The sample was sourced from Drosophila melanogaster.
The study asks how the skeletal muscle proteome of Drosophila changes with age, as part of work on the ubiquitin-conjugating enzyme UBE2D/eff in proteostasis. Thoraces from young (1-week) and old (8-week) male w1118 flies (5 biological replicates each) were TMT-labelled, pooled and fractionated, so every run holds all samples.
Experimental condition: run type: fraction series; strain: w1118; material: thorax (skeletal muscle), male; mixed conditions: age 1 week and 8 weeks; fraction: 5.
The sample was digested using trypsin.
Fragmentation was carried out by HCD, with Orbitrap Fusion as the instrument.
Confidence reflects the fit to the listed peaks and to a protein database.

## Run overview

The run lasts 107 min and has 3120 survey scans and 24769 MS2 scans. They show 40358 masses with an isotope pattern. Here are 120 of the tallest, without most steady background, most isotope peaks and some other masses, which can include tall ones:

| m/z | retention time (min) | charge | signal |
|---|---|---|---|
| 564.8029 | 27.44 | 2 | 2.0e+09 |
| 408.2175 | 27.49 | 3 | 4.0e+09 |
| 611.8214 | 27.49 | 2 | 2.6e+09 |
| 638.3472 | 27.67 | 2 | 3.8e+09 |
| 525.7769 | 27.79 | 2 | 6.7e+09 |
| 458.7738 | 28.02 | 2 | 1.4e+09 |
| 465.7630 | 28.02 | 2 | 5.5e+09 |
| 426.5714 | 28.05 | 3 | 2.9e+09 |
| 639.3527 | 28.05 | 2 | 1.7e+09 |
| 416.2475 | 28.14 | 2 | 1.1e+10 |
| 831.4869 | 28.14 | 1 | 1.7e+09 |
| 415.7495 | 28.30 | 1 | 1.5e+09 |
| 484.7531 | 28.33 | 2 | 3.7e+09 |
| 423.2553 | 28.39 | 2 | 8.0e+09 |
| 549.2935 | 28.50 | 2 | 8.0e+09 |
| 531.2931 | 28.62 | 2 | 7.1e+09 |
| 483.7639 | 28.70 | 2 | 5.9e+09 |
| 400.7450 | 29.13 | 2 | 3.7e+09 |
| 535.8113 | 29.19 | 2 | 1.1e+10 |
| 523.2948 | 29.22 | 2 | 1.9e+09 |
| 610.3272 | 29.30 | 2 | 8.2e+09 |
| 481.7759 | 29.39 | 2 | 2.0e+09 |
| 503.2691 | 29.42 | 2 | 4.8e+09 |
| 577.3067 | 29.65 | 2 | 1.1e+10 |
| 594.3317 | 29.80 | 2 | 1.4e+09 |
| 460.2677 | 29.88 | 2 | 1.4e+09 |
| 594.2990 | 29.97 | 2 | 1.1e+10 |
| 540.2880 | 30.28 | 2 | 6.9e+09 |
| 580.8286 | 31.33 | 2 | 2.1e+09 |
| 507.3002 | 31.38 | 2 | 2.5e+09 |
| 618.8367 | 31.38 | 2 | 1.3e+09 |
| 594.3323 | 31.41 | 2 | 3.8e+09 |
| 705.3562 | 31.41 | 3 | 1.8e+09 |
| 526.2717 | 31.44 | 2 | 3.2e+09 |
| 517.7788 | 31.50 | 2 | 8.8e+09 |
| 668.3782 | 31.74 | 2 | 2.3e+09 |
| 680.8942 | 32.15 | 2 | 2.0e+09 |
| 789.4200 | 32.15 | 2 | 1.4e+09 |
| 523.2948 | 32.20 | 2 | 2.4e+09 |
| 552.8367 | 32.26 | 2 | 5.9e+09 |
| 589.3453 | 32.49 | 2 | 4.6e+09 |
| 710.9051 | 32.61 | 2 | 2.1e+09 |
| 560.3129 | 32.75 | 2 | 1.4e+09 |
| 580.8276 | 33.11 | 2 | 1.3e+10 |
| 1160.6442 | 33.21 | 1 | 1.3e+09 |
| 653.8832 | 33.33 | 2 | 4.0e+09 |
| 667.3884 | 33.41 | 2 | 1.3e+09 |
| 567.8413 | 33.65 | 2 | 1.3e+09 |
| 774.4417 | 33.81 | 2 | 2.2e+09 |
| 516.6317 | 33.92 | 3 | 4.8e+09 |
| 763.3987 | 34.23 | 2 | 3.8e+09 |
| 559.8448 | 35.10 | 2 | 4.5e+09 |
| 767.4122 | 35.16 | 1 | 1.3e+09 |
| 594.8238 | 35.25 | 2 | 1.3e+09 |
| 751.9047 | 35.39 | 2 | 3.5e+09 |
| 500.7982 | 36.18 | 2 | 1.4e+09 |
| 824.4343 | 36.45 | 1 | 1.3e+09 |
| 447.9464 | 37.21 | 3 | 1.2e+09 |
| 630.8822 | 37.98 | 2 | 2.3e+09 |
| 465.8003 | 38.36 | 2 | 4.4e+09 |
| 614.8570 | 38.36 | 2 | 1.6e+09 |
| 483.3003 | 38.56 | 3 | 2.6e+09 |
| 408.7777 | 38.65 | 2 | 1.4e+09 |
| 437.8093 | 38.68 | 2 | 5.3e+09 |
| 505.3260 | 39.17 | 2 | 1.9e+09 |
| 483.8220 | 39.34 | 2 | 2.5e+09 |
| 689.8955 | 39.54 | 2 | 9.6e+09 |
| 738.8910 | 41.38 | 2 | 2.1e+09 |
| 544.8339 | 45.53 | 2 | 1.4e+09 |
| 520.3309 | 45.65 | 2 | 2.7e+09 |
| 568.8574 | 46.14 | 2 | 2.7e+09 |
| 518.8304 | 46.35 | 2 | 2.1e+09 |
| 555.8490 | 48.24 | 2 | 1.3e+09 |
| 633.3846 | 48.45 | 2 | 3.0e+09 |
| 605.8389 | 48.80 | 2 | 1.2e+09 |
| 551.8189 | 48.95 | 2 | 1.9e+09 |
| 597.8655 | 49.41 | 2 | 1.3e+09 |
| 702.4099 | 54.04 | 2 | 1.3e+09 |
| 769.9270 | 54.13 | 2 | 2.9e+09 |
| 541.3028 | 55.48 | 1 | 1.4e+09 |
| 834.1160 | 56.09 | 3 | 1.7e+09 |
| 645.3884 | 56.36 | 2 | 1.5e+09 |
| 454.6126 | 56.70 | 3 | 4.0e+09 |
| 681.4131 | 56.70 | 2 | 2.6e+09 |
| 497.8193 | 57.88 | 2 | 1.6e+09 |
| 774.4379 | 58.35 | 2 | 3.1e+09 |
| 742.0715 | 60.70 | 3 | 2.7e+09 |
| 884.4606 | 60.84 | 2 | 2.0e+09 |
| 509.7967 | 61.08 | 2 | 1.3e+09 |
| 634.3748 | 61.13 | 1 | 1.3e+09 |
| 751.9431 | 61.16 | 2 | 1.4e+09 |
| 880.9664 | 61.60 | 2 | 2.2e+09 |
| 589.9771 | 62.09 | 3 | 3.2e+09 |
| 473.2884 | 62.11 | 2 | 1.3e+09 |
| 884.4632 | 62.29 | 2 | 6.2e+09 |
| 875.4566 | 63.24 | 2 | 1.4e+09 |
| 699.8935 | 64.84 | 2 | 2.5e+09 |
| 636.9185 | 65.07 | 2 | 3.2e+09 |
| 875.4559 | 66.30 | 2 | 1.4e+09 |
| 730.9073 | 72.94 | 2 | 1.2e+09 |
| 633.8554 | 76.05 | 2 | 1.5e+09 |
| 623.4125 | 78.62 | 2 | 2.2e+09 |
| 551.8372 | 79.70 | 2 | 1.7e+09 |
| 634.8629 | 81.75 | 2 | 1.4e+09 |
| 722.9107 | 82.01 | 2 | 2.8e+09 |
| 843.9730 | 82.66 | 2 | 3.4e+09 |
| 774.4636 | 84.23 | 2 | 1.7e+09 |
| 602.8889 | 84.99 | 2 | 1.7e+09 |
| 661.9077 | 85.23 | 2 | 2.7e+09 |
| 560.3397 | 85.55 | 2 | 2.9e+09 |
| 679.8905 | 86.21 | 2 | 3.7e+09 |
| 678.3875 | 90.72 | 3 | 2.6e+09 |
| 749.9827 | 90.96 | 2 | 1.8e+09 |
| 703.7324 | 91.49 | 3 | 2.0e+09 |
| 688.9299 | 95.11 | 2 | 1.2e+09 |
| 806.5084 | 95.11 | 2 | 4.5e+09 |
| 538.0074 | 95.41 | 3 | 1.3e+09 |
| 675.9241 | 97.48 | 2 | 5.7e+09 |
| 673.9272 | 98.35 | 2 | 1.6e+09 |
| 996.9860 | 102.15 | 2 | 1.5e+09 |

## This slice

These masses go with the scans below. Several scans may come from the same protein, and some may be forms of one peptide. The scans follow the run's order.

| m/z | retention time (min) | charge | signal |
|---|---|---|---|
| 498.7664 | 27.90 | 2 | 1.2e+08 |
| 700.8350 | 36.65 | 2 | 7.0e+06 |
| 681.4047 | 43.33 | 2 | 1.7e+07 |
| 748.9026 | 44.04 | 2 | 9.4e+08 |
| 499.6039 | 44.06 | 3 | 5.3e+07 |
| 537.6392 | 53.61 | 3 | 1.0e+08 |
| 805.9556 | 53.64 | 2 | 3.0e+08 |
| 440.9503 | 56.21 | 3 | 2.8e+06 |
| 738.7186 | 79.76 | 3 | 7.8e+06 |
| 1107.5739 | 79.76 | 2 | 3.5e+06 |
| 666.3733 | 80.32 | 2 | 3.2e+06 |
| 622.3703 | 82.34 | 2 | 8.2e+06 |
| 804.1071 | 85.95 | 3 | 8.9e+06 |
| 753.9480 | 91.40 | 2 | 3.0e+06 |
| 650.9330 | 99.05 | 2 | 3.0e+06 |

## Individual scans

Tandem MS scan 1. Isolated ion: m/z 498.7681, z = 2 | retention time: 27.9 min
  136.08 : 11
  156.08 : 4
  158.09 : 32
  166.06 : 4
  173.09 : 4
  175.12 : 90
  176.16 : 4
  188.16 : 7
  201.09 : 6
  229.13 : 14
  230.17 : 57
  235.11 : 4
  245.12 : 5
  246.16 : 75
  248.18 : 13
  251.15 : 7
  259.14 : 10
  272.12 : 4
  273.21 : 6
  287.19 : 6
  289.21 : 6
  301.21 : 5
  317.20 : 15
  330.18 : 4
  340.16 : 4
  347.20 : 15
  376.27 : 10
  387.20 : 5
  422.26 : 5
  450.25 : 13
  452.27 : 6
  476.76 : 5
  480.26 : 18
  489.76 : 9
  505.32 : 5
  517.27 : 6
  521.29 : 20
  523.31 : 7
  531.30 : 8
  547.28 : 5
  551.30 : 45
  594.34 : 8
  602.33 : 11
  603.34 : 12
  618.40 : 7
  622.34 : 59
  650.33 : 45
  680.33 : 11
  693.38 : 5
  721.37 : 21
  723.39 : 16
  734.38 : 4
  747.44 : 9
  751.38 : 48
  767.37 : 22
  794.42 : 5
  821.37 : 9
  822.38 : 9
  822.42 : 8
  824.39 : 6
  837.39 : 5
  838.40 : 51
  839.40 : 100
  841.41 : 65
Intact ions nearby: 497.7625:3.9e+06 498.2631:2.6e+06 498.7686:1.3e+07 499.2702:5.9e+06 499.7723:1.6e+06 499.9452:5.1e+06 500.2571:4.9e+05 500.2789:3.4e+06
Annotated peaks:
ion	m/z
y(1)	175.12
y(2)	246.16
y(5)	517.27
y(5)²⁺	259.14
y(6)	680.33
b(1)	317.20
b(2)	480.26
b(3)	551.30
b(4)	622.34
b(5)	751.38
b(6)	822.42
y(1)-NH3	158.09
y(2)-NH3	229.13
a(1)	289.21
a(2)	452.27
a(3)	523.31
a(4)	594.34
a(5)	723.39
a(6)	794.42
prec-H2O²⁺	489.76
int(AE-CO)	173.09
int(AE)	201.09
int(YA)	235.11
int(AAE)	272.12
immonium Y	136.08
tag ion	230.17
Putative IDs:
* [TMT6plex]-SYAAEAR	99%
Protein: LD47550p (Dmel\CG1671, Q7JQT9)

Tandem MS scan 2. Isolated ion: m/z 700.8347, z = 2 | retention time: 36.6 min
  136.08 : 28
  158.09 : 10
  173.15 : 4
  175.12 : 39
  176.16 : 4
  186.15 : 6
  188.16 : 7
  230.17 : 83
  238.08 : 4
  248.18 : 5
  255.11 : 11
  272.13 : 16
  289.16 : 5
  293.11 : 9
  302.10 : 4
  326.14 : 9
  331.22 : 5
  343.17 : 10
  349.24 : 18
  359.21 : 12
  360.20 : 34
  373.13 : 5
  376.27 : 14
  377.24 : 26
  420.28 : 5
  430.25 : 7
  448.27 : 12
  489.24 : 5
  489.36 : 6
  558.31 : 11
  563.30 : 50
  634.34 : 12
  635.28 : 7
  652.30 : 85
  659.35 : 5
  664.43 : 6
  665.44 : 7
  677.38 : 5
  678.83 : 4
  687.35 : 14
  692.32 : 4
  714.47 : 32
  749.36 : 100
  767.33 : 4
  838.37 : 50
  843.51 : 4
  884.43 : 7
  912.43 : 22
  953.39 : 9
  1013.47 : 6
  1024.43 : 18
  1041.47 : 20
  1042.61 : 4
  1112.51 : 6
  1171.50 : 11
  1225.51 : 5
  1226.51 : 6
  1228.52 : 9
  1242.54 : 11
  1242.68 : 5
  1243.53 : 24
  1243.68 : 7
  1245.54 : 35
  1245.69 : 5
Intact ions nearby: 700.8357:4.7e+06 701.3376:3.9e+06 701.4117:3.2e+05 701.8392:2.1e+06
Annotated peaks:
ion	m/z
y(1)	175.12
y(2)	289.16
y(3)	360.20
y(4)	489.24
y(5)	652.30
y(6)	767.33
y(7)	838.37
y(8)	953.39
y(9)	1024.43
b(1)	377.24
b(2)	448.27
b(3)	563.30
b(4)	634.34
b(5)	749.36
b(6)	912.43
b(7)	1041.47
b(8)	1112.51
y(1)-NH3	158.09
y(2)-NH3	272.13
y(3)-NH3	343.17
y(5)-NH3	635.28
a(1)	349.24
a(2)	420.28
a(6)	884.43
a(7)	1013.47
prec-NH3²⁺	692.32
int(YE)	293.11
int(DAD)	302.10
int(ADAD)	373.13
immonium Y	136.08
tag ion	230.17
Putative IDs:
* [TMT6plex]-FADADYEANR	99%
Protein: GH12037p (Dmel\CG1146, Q9W009)
Probably mixed in: [TMT6plex]-EAQEPQIK[TMT6plex] [z=2] - y(1) 376.27, b(2) 430.25, y(2) 489.36, b(3) 558.31, b(4) 687.35, y(4) 714.47, y(5) 843.51, y(7) 1042.61

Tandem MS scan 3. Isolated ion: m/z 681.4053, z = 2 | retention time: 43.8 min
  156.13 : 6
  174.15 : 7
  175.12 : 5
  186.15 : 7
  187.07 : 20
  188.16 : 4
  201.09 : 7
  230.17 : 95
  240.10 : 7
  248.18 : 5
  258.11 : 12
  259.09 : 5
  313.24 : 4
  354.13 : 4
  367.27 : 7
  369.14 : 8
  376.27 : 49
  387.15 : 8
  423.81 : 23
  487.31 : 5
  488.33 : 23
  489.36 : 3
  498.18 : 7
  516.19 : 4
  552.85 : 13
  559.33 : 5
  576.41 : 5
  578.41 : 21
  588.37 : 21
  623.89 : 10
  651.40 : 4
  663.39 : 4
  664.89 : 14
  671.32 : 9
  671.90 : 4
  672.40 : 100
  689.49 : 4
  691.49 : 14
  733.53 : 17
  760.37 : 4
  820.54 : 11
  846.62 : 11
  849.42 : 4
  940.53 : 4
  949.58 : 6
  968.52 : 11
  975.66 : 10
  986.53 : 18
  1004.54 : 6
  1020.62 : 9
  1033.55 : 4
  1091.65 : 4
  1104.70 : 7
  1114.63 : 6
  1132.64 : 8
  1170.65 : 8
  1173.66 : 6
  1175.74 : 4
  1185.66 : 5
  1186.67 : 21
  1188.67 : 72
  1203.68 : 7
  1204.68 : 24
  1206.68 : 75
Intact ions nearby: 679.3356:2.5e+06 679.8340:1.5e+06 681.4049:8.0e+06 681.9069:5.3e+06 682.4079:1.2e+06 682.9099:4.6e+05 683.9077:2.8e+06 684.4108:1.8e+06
Annotated peaks:
ion	m/z
y(1)	376.27
y(2)	489.36
b(5)	760.37
b(7)	986.53
b(4)-H2O	671.32
b(7)-H2O	968.52
prec-H2O²⁺	672.40
tag ion	230.17
Putative IDs:
* [TMT6plex]-NESEAIIK[TMT6plex]	25%
Protein: Mediator of RNA polymerase II transcription subunit 23 (MED23, Q9W1X7), if the peptide is right

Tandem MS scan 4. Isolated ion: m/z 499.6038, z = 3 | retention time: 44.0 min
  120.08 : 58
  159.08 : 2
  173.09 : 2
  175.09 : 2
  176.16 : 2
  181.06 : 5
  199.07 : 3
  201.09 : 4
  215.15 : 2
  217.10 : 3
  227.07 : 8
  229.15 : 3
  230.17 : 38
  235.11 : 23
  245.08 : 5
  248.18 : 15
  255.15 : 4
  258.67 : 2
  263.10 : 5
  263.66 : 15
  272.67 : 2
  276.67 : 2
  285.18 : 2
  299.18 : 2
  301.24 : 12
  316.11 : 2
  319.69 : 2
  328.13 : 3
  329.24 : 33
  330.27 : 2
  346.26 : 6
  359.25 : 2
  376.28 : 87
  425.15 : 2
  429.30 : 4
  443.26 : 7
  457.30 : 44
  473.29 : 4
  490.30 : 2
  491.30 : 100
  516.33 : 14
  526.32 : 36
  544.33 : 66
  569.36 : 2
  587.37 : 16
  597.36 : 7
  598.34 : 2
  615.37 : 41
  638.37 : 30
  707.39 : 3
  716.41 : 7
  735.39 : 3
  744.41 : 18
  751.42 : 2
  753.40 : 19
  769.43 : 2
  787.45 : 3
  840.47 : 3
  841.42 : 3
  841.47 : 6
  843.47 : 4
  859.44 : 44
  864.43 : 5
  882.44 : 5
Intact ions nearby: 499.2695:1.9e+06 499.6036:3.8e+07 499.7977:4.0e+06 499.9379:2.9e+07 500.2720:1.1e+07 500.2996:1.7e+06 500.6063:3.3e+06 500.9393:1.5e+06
Annotated peaks:
ion	m/z
y(1)	376.28
y(2)	491.30
y(3)	638.37
y(3)²⁺	319.69
y(4)	753.40
y(5)	882.44
b(1)	329.24
b(2)	457.30
b(3)	544.33
b(4)	615.37
b(5)	744.41
b(6)	859.44
y(1)-NH3	359.25
y(2)-H2O	473.29
y(4)-H2O	735.39
y(5)-H2O	864.43
b(3)-H2O	526.32
b(4)-H2O	597.36
b(4)-NH3	598.34
b(6)-H2O	841.42
a(1)	301.24
a(2)	429.30
a(3)	516.33
a(4)	587.37
a(5)	716.41
int(SA)	159.08
int(AE-CO)	173.09
int(AE)	201.09
int(ED-H2O)	227.07
int(DF-CO)	235.11
int(ED)	245.08
int(DF)	263.10
int(AED)	316.11
immonium F	120.08
tag ion	230.17
Putative IDs:
* [TMT6plex]-VQSAEDFDK[TMT6plex]	99%
Protein: GEO01508p1 (Dmel\CG8993, Q9W022)

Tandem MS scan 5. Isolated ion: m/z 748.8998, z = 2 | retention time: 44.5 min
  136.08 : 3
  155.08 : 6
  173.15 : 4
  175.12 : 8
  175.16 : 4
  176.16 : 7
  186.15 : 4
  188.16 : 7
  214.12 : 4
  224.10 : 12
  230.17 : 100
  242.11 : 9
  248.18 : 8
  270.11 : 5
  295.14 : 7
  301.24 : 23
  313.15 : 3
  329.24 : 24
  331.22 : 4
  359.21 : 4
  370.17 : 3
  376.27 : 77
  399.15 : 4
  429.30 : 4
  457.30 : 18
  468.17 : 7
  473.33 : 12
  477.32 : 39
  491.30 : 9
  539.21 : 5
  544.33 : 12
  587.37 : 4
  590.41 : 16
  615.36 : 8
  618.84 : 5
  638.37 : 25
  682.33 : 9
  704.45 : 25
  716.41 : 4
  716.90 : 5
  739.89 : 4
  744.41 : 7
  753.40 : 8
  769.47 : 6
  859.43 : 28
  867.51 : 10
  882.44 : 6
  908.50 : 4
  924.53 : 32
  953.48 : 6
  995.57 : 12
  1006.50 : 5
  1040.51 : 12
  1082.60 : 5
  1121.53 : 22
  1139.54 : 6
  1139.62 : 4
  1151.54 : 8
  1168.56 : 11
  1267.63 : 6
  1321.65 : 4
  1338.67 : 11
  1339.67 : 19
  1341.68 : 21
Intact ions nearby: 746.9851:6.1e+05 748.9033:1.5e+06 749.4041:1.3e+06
Same neutral mass as scan 4, at another charge. Shared peaks include that scan's b(4), b(5), b(6), y(1), y(2), y(3), y(4) and y(5).
Annotated peaks:
ion	m/z
y(1)	376.27
y(2)	491.30
y(3)	638.37
y(4)	753.40
y(5)	882.44
y(6)	953.48
y(7)	1040.51
y(8)	1168.56
b(1)	329.24
b(2)	457.30
b(3)	544.33
b(4)	615.36
b(5)	744.41
b(6)	859.43
b(7)	1006.50
b(8)	1121.53
y(8)-NH3	1151.54
a(1)	301.24
a(2)	429.30
a(4)	587.37
a(5)	716.41
prec-H2O²⁺	739.89
tag ion	230.17
Putative IDs:
* [TMT6plex]-VQSAEDFDK[TMT6plex]	99%
Protein: GEO01508p1 (Dmel\CG8993, Q9W022)

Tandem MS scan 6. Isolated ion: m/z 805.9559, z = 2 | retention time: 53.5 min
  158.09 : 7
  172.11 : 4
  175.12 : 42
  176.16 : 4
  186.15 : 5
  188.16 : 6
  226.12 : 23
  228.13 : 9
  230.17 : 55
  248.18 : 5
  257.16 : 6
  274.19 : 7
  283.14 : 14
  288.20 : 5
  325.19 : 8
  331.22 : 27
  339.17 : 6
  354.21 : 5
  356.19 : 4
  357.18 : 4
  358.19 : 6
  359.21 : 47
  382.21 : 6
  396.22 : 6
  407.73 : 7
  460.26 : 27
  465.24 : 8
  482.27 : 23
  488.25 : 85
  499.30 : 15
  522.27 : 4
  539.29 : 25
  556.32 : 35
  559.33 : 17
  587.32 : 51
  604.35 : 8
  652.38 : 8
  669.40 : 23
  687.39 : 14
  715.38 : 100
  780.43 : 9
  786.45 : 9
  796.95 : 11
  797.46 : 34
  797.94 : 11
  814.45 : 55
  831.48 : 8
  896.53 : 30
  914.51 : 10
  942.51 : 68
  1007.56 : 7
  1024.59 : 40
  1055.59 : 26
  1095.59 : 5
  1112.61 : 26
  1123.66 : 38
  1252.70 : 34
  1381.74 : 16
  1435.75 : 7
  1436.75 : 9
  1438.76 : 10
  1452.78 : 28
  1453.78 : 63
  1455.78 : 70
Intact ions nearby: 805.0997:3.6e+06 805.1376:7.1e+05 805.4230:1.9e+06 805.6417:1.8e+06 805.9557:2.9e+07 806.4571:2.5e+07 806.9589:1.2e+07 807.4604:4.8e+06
Annotated peaks:
ion	m/z
y(1)	175.12
y(2)	274.19
y(4)	499.30
y(5)	556.32
y(6)	669.40
y(7)	797.46
y(8)	896.53
y(9)	1024.59
y(10)	1123.66
y(11)	1252.70
b(1)	359.21
b(2)	488.25
b(3)	587.32
b(4)	715.38
b(5)	814.45
b(6)	942.51
b(7)	1055.59
b(8)	1112.61
y(1)-NH3	158.09
y(2)-NH3	257.16
y(4)-NH3	482.27
y(5)-NH3	539.29
y(6)-NH3	652.38
y(7)-NH3	780.43
y(9)-NH3	1007.56
b(8)-NH3	1095.59
a(1)	331.22
a(2)	460.26
a(3)	559.33
a(4)	687.39
a(5)	786.45
a(6)	914.51
prec-H2O²⁺	796.95
int(PQ)	226.12
int(VQ)	228.13
int(GPQ)	283.14
int(PQV)	325.19
int(EVQ-H2O)	339.17
int(QVQ)	356.19
int(EVQ)	357.18
int(GPQV)	382.21
int(QLGP)	396.22
tag ion	230.17
Putative IDs:
* [TMT6plex]-EEVQVQLGPQVR	99%
Protein: Small ribosomal subunit protein uS11A (RpS14a, C0HKA0)

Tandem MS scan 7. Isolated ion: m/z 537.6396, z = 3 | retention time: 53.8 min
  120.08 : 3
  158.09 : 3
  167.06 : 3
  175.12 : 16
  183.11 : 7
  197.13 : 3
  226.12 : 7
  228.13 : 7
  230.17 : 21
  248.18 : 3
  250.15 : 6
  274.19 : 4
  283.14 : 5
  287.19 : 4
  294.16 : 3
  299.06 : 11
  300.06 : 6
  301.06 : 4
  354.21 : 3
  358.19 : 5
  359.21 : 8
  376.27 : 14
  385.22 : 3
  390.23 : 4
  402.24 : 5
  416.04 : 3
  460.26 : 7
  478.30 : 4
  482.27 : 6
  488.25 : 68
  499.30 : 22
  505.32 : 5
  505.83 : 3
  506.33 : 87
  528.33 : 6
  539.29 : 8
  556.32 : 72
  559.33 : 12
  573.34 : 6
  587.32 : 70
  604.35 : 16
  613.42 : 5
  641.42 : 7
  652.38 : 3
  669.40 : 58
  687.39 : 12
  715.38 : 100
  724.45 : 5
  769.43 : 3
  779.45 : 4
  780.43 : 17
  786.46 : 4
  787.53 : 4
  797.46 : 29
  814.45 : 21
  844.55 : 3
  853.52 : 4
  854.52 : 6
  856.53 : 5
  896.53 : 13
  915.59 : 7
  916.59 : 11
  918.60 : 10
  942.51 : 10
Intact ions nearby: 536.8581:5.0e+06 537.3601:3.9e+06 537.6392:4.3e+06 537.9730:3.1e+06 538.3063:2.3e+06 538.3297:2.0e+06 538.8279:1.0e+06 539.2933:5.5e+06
Same neutral mass as scan 6, at another charge and at about the same time. Recurring here: that scan's b(6), y(1), y(2), y(4), y(5), y(6), y(7) and y(8).
Annotated peaks:
ion	m/z
y(1)	175.12
y(2)	274.19
y(3)	402.24
y(4)	499.30
y(4)²⁺	250.15
y(5)	556.32
y(6)	669.40
y(7)	797.46
y(8)	896.53
b(1)	359.21
b(2)	488.25
b(3)	587.32
b(4)	715.38
b(5)	814.45
b(6)	942.51
y(1)-NH3	158.09
y(3)-NH3	385.22
y(4)-NH3	482.27
y(5)-NH3	539.29
y(6)-NH3	652.38
y(7)-NH3	780.43
a(2)	460.26
a(3)	559.33
a(4)	687.39
a(5)	786.46
int(PQ)	226.12
int(VQ)	228.13
int(GPQ)	283.14
tag ion	230.17
Putative IDs:
* [TMT6plex]-EEVQVQLGPQVR	99%
Protein: Small ribosomal subunit protein uS11A (RpS14a, C0HKA0)

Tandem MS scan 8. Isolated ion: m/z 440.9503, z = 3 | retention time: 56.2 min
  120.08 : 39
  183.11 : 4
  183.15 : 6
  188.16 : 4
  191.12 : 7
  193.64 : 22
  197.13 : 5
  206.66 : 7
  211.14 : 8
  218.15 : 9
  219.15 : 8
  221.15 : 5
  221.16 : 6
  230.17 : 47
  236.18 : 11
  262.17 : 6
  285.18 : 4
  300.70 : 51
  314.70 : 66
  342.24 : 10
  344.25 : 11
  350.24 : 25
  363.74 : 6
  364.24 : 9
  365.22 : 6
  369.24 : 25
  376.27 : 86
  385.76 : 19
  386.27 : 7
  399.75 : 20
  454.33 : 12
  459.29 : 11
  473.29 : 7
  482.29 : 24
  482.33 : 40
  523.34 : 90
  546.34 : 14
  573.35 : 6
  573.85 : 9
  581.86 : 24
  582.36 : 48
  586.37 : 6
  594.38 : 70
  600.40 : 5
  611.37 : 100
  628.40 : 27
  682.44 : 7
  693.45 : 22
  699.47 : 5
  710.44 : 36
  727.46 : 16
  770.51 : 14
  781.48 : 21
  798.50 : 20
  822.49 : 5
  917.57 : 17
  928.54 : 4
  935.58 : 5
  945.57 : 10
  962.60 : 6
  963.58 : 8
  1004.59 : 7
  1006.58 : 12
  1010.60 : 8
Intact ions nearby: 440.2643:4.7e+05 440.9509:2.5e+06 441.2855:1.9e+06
Annotated peaks:
ion	m/z
y(1)	376.27
y(2)	523.34
y(2)²⁺	262.17
y(3)	594.38
y(4)	693.45
y(5)	822.49
y(6)	935.58
b(1)	386.27
b(1)²⁺	193.64
b(3)	628.40
b(3)²⁺	314.70
b(4)	727.46
b(4)²⁺	364.24
b(5)	798.50
b(5)²⁺	399.75
b(6)	945.57
b(6)²⁺	473.29
b(2)-NH3	482.33
b(3)-NH3	611.37
b(4)-NH3	710.44
b(5)-NH3	781.48
b(6)-NH3	928.54
a(3)	600.40
a(4)	699.47
a(5)	770.51
a(6)	917.57
immonium F	120.08
tag ion	230.17
Putative IDs:
* [TMT6plex]-RLEVAFK[TMT6plex]	99%
Protein: Myb-binding protein 1A (Mybbp1A, Q9W5E4)

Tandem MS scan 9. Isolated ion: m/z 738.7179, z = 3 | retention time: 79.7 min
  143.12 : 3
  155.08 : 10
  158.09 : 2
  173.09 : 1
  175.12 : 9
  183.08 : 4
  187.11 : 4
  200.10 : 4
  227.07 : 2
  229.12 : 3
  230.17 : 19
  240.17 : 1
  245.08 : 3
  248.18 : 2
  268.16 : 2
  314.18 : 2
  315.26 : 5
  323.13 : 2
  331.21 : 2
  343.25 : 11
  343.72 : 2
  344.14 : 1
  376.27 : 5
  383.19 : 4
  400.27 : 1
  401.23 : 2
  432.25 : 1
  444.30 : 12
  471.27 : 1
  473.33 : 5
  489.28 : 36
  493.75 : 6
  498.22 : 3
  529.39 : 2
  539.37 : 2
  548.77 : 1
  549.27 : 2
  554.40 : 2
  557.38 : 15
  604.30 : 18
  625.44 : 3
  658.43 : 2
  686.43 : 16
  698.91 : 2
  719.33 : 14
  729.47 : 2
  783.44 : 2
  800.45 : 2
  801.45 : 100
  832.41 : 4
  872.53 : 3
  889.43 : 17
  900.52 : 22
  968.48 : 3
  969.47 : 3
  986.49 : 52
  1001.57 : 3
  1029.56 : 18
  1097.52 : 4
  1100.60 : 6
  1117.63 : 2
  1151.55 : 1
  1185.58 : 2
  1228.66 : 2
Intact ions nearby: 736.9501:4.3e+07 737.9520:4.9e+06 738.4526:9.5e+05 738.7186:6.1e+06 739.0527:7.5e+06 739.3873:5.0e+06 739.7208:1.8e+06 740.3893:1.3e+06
Annotated peaks:
ion	m/z
y(1)	175.12
y(3)	331.21
y(4)	432.25
y(5)	489.28
y(6)	604.30
y(7)	719.33
y(8)	832.41
y(9)	889.43
y(10)	986.49
y(10)²⁺	493.75
y(12)	1185.58
b(1)	343.25
b(2)	444.30
b(3)	557.38
b(4)	686.43
b(5)	801.45
b(6)	900.52
b(7)	1029.56
b(8)	1100.60
b(9)	1228.66
y(1)-NH3	158.09
y(3)-NH3	314.18
y(5)-H2O	471.27
y(10)-H2O	968.48
y(10)-NH3	969.47
y(11)-NH3	1097.52
y(11)-H2O²⁺	548.77
b(3)-H2O	539.37
b(5)-H2O	783.44
a(1)	315.26
a(3)	529.39
a(4)	658.43
a(6)	872.53
a(7)	1001.57
int(PG)	155.08
int(AQ)	200.10
int(ED-H2O)	227.07
int(VE)	229.12
int(ED)	245.08
int(PGI)	268.16
int(EDV)	344.14
int(PGID)	383.19
int(PGIDD)	498.22
tag ion	230.17
y(11)-H2O²⁺ isotope	549.27
Putative IDs:
* [TMT6plex]-ITLEDVEAQPGIDDGTGVR	99%
Protein: CG9080 protein (CG9080, A4V9Y7)

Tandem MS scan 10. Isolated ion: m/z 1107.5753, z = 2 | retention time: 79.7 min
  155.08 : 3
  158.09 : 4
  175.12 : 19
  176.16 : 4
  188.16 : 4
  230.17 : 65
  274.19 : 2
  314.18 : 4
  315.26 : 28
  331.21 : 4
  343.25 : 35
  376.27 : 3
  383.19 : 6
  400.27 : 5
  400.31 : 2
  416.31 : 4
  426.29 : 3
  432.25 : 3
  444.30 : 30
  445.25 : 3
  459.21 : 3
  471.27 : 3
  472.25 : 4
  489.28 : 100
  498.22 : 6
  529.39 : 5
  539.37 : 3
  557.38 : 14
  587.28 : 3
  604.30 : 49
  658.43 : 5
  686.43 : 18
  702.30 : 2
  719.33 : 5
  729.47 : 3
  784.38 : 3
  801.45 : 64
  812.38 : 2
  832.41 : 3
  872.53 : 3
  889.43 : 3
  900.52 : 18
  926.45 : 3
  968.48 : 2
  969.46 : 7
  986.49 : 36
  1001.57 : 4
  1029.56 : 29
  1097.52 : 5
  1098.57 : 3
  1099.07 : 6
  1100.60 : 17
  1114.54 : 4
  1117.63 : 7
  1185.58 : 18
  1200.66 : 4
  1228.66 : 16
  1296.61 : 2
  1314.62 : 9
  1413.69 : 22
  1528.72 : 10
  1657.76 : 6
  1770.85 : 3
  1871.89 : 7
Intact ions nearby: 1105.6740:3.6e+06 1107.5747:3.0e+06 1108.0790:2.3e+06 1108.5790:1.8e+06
The same neutral mass as scan 9, at another charge and at about the same time. Recurring here: that scan's y(4), y(5), y(6), y(7), y(8), y(9), y(10) and y(12).
Annotated peaks:
ion	m/z
y(1)	175.12
y(2)	274.19
y(3)	331.21
y(4)	432.25
y(5)	489.28
y(6)	604.30
y(7)	719.33
y(8)	832.41
y(9)	889.43
y(10)	986.49
y(11)	1114.54
y(12)	1185.58
y(13)	1314.62
y(14)	1413.69
y(15)	1528.72
y(16)	1657.76
y(17)	1770.85
y(18)	1871.89
b(1)	343.25
b(2)	444.30
b(3)	557.38
b(4)	686.43
b(5)	801.45
b(6)	900.52
b(7)	1029.56
b(8)	1100.60
b(9)	1228.66
y(1)-NH3	158.09
y(3)-NH3	314.18
y(5)-H2O	471.27
y(5)-NH3	472.25
y(6)-NH3	587.28
y(7)-NH3	702.30
y(10)-H2O	968.48
y(10)-NH3	969.46
y(11)-NH3	1097.52
y(13)-H2O	1296.61
b(2)-H2O	426.29
b(3)-H2O	539.37
a(1)	315.26
a(2)	416.31
a(3)	529.39
a(4)	658.43
a(6)	872.53
a(7)	1001.57
a(9)	1200.66
prec-H2O²⁺	1098.57
prec-NH3²⁺	1099.07
int(PG)	155.08
int(PGID)	383.19
int(TLED)	459.21
int(PGIDD)	498.22
tag ion	230.17
Putative IDs:
* [TMT6plex]-ITLEDVEAQPGIDDGTGVR	99%
Protein: CG9080 protein (CG9080, A4V9Y7)

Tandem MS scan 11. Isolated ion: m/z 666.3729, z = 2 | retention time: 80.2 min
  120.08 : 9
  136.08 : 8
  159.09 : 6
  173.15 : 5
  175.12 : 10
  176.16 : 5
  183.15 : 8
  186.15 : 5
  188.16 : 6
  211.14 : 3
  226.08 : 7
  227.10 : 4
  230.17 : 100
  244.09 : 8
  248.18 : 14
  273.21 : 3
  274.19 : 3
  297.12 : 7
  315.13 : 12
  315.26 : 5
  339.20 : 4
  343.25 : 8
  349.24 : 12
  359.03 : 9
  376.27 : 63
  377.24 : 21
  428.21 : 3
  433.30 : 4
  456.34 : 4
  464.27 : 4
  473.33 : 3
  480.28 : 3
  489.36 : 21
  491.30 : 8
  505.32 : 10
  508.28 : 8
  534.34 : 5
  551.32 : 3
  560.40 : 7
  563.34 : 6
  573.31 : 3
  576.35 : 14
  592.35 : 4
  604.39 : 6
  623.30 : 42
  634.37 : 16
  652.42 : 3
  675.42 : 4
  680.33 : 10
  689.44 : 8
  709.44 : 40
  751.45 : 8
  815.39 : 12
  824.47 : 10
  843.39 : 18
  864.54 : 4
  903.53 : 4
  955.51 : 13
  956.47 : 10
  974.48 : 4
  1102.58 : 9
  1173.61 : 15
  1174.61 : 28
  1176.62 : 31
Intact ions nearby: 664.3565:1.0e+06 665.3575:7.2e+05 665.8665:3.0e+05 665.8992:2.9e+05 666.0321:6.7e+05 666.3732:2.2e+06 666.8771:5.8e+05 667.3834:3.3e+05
Annotated peaks:
ion	m/z
y(1)	376.27
y(2)	489.36
y(3)	652.42
y(4)	709.44
y(5)	824.47
y(6)	955.51
b(1)	377.24
b(2)	508.28
b(3)	623.30
b(4)	680.33
b(5)	843.39
b(6)	956.47
a(1)	349.24
a(2)	480.28
a(5)	815.39
immonium F	120.08
immonium Y	136.08
tag ion	230.17
Putative IDs:
* [TMT6plex]-FMDGYLK[TMT6plex]	99%
Protein: Growth hormone-regulated TBC protein 1 (Dmel\CG5916, Q9VEY4)

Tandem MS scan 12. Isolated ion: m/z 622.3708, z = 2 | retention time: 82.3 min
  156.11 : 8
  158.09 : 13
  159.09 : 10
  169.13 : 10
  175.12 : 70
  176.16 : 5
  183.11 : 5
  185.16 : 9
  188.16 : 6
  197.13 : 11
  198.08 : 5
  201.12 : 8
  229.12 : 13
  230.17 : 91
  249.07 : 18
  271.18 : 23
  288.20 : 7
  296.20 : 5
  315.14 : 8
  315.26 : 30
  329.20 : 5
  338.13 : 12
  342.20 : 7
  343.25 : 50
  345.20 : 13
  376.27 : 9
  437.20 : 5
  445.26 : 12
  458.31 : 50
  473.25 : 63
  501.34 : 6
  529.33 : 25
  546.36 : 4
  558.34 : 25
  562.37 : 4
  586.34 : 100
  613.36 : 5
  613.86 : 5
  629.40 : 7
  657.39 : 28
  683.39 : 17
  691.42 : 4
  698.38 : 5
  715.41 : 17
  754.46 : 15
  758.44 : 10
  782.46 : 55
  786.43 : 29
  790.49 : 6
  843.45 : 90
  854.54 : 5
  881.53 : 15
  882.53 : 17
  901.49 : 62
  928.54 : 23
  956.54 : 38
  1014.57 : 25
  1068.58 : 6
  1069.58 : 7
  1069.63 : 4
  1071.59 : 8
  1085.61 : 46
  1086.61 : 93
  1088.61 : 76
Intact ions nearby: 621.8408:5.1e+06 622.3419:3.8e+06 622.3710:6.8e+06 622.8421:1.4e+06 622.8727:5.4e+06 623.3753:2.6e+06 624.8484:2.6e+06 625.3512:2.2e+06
Annotated peaks:
ion	m/z
y(1)	175.12
y(2)	288.20
y(4)	458.31
y(6)	715.41
y(7)	901.49
b(1)	343.25
b(2)	529.33
b(3)	657.39
b(4)	786.43
b(5)	843.45
b(6)	956.54
b(7)	1069.63
y(1)-NH3	158.09
y(2)-NH3	271.18
y(6)-NH3	698.38
a(1)	315.26
a(2)	501.34
a(3)	629.40
a(4)	758.44
a(6)	928.54
prec-H2O²⁺	613.36
prec-NH3²⁺	613.86
immonium W	159.09
tag ion	230.17
Putative IDs:
* [TMT6plex]-LWQEGILR	99%
Protein: Pyridoxal-dependent decarboxylase domain-containing protein 1 (Dmel\CG1486, Q9VRG8)

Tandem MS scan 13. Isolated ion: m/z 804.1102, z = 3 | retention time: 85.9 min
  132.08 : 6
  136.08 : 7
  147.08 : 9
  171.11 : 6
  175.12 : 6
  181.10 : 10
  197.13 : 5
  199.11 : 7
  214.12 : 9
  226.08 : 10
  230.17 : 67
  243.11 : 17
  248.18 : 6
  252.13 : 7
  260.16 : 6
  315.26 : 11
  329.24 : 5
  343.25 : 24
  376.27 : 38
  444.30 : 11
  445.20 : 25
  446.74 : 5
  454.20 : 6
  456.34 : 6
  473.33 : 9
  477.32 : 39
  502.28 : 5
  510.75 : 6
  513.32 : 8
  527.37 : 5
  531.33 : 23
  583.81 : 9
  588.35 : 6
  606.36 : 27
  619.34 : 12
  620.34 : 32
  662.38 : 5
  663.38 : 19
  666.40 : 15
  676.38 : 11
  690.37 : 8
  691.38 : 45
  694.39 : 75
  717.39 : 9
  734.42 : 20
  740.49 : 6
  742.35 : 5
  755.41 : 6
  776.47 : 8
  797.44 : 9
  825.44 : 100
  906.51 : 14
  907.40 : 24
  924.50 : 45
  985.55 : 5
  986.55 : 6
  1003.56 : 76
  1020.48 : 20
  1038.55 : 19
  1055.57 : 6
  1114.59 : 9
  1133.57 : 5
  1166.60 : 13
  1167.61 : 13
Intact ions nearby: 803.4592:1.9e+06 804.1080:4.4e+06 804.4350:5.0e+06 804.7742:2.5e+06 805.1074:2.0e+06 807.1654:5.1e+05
Annotated peaks:
ion	m/z
y(1)	376.27
y(2)	477.32
y(3)	606.36
y(4)	734.42
y(6)	906.51
y(7)	1003.56
y(7)²⁺	502.28
b(1)	343.25
b(2)	444.30
b(3)	531.33
b(4)	694.39
b(5)	825.44
b(6)	924.50
b(7)	1038.55
b(8)	1166.60
y(3)-H2O	588.35
y(4)-NH3	717.39
y(7)-H2O	985.55
y(8)-NH3	1114.59
b(3)-H2O	513.32
b(4)-H2O	676.38
a(1)	315.26
a(4)	666.40
a(5)	797.44
int(PT-CO)	171.11
int(PT-H2O)	181.10
int(PT)	199.11
int(VN)	214.12
int(NQ)	243.11
immonium Y	136.08
tag ion	230.17
y(7)-H2O isotope	986.55
b(8) isotope	1167.61
Putative IDs:
* [TMT6plex]-ITSYMVNQLQPTAQETK[TMT6plex]	90%
Protein: CG15717-PA (Dmel\CG15717, Q9VYG8)

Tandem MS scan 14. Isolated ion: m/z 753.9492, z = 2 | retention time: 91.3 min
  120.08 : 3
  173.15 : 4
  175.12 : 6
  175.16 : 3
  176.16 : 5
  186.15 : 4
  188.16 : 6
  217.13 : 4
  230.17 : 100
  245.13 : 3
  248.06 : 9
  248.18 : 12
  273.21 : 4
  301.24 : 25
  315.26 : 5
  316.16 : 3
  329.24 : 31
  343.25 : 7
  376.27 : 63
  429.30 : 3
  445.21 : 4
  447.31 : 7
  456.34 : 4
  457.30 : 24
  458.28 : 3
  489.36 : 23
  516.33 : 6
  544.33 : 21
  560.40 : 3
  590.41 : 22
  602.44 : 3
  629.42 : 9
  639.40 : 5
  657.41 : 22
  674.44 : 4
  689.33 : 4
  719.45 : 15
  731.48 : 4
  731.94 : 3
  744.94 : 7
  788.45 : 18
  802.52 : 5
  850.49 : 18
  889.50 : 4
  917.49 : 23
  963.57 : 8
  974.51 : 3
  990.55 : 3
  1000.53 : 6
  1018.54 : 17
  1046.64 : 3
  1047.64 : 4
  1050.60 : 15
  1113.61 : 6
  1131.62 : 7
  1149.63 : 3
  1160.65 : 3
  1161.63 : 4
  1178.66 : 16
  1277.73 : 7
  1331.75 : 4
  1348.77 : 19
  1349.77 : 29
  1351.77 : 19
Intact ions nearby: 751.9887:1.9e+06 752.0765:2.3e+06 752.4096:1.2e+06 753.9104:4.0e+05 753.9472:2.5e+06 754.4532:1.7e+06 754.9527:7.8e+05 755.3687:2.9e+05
Annotated peaks:
ion	m/z
y(1)	376.27
y(2)	489.36
y(3)	590.41
y(4)	719.45
y(5)	850.49
y(6)	963.57
y(7)	1050.60
y(8)	1178.66
b(1)	329.24
b(2)	457.30
b(3)	544.33
b(4)	657.41
b(5)	788.45
b(6)	917.49
b(7)	1018.54
b(8)	1131.62
y(8)-H2O	1160.65
y(8)-NH3	1161.63
b(4)-H2O	639.40
b(7)-H2O	1000.53
b(8)-H2O	1113.61
a(1)	301.24
a(2)	429.30
a(3)	516.33
a(4)	629.42
a(6)	889.50
a(7)	990.55
prec-H2O²⁺	744.94
tag ion	230.17
Putative IDs:
* [TMT6plex]-VQSLMETIK[TMT6plex]	99%
Protein: Sulfiredoxin (Srx, Q9VX10)

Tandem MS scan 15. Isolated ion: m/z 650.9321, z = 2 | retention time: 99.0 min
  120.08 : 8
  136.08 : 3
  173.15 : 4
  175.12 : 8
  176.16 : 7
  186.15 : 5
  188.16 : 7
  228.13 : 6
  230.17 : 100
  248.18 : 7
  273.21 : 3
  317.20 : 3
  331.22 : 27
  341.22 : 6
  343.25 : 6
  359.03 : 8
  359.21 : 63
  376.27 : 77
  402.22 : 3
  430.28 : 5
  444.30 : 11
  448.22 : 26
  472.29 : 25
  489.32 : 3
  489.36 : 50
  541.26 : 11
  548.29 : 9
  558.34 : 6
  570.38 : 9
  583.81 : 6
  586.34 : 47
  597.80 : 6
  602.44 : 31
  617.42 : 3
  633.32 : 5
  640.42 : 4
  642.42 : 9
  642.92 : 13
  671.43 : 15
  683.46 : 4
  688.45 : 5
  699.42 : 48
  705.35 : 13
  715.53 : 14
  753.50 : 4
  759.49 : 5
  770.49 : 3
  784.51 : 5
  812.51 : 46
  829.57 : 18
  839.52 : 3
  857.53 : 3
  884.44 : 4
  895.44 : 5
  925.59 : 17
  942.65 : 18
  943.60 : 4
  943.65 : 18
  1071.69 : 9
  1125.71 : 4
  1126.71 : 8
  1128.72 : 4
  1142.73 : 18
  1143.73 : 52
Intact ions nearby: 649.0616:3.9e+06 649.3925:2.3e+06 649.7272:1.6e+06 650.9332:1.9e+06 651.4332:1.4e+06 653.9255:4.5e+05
Annotated peaks:
ion	m/z
y(1)	376.27
y(2)	489.36
y(3)	602.44
y(4)	715.53
y(5)	829.57
y(6)	942.65
b(1)	359.21
b(2)	472.29
b(3)	586.34
b(4)	699.42
b(5)	812.51
b(6)	925.59
a(1)	331.22
a(2)	444.30
a(3)	558.34
a(4)	671.43
a(5)	784.51
prec-NH3²⁺	642.42
int(LN)	228.13
int(LNL)	341.22
tag ion	230.17
prec-NH3²⁺ isotope	642.92
y(6) isotope	943.65
Putative IDs:
* [TMT6plex]-ELNLLLK[TMT6plex]	98%
Protein: Myb-binding protein 1A (Mybbp1A, Q9W5E4)

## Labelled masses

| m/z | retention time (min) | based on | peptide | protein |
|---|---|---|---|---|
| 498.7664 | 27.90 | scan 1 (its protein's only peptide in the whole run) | [TMT6plex]-SYAAEAR | LD47550p (Q7JQT9) (rests on one peptide) |
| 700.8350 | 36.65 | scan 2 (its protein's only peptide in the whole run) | [TMT6plex]-FADADYEANR | GH12037p (Q9W009) (rests on one peptide) |
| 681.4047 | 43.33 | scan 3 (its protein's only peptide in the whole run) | [TMT6plex]-NESEAIIK[TMT6plex] (only a guess) | MED23, if the peptide is right (rests on one peptide) |
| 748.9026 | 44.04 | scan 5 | [TMT6plex]-VQSAEDFDK[TMT6plex] | GEO01508p1 (Q9W022) |
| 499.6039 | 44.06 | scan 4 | [TMT6plex]-VQSAEDFDK[TMT6plex] | GEO01508p1 (Q9W022) |
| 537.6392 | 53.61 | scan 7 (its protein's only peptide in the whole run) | [TMT6plex]-EEVQVQLGPQVR | RpS14a (rests on one peptide) |
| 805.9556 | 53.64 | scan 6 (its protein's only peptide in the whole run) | [TMT6plex]-EEVQVQLGPQVR | RpS14a (rests on one peptide) |
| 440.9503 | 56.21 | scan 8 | [TMT6plex]-RLEVAFK[TMT6plex] | Mybbp1A |
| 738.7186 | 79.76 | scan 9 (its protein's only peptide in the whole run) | [TMT6plex]-ITLEDVEAQPGIDDGTGVR | CG9080 protein (A4V9Y7) (rests on one peptide) |
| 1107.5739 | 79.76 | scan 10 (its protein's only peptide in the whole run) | [TMT6plex]-ITLEDVEAQPGIDDGTGVR | CG9080 protein (A4V9Y7) (rests on one peptide) |
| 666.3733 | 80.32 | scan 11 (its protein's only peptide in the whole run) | [TMT6plex]-FMDGYLK[TMT6plex] | Growth hormone-regulated TBC protein 1 (Q9VEY4) (rests on one peptide) |
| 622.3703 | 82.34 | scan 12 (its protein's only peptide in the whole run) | [TMT6plex]-LWQEGILR | Pyridoxal-dependent decarboxylase domain-containing protein 1 (Q9VRG8) (rests on one peptide) |
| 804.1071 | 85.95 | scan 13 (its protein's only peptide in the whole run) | [TMT6plex]-ITSYMVNQLQPTAQETK[TMT6plex] | CG15717-PA (Q9VYG8) (rests on one peptide) |
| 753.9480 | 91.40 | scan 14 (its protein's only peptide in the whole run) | [TMT6plex]-VQSLMETIK[TMT6plex] | Srx (rests on one peptide) |
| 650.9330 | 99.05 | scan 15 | [TMT6plex]-ELNLLLK[TMT6plex] | Mybbp1A |

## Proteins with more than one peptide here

- Scans 8 and 15: 2 peptides of Myb-binding protein 1A (Mybbp1A, Q9W5E4). These scans cover residues 1043-1049 and 1078-1084 of its 1133 residues.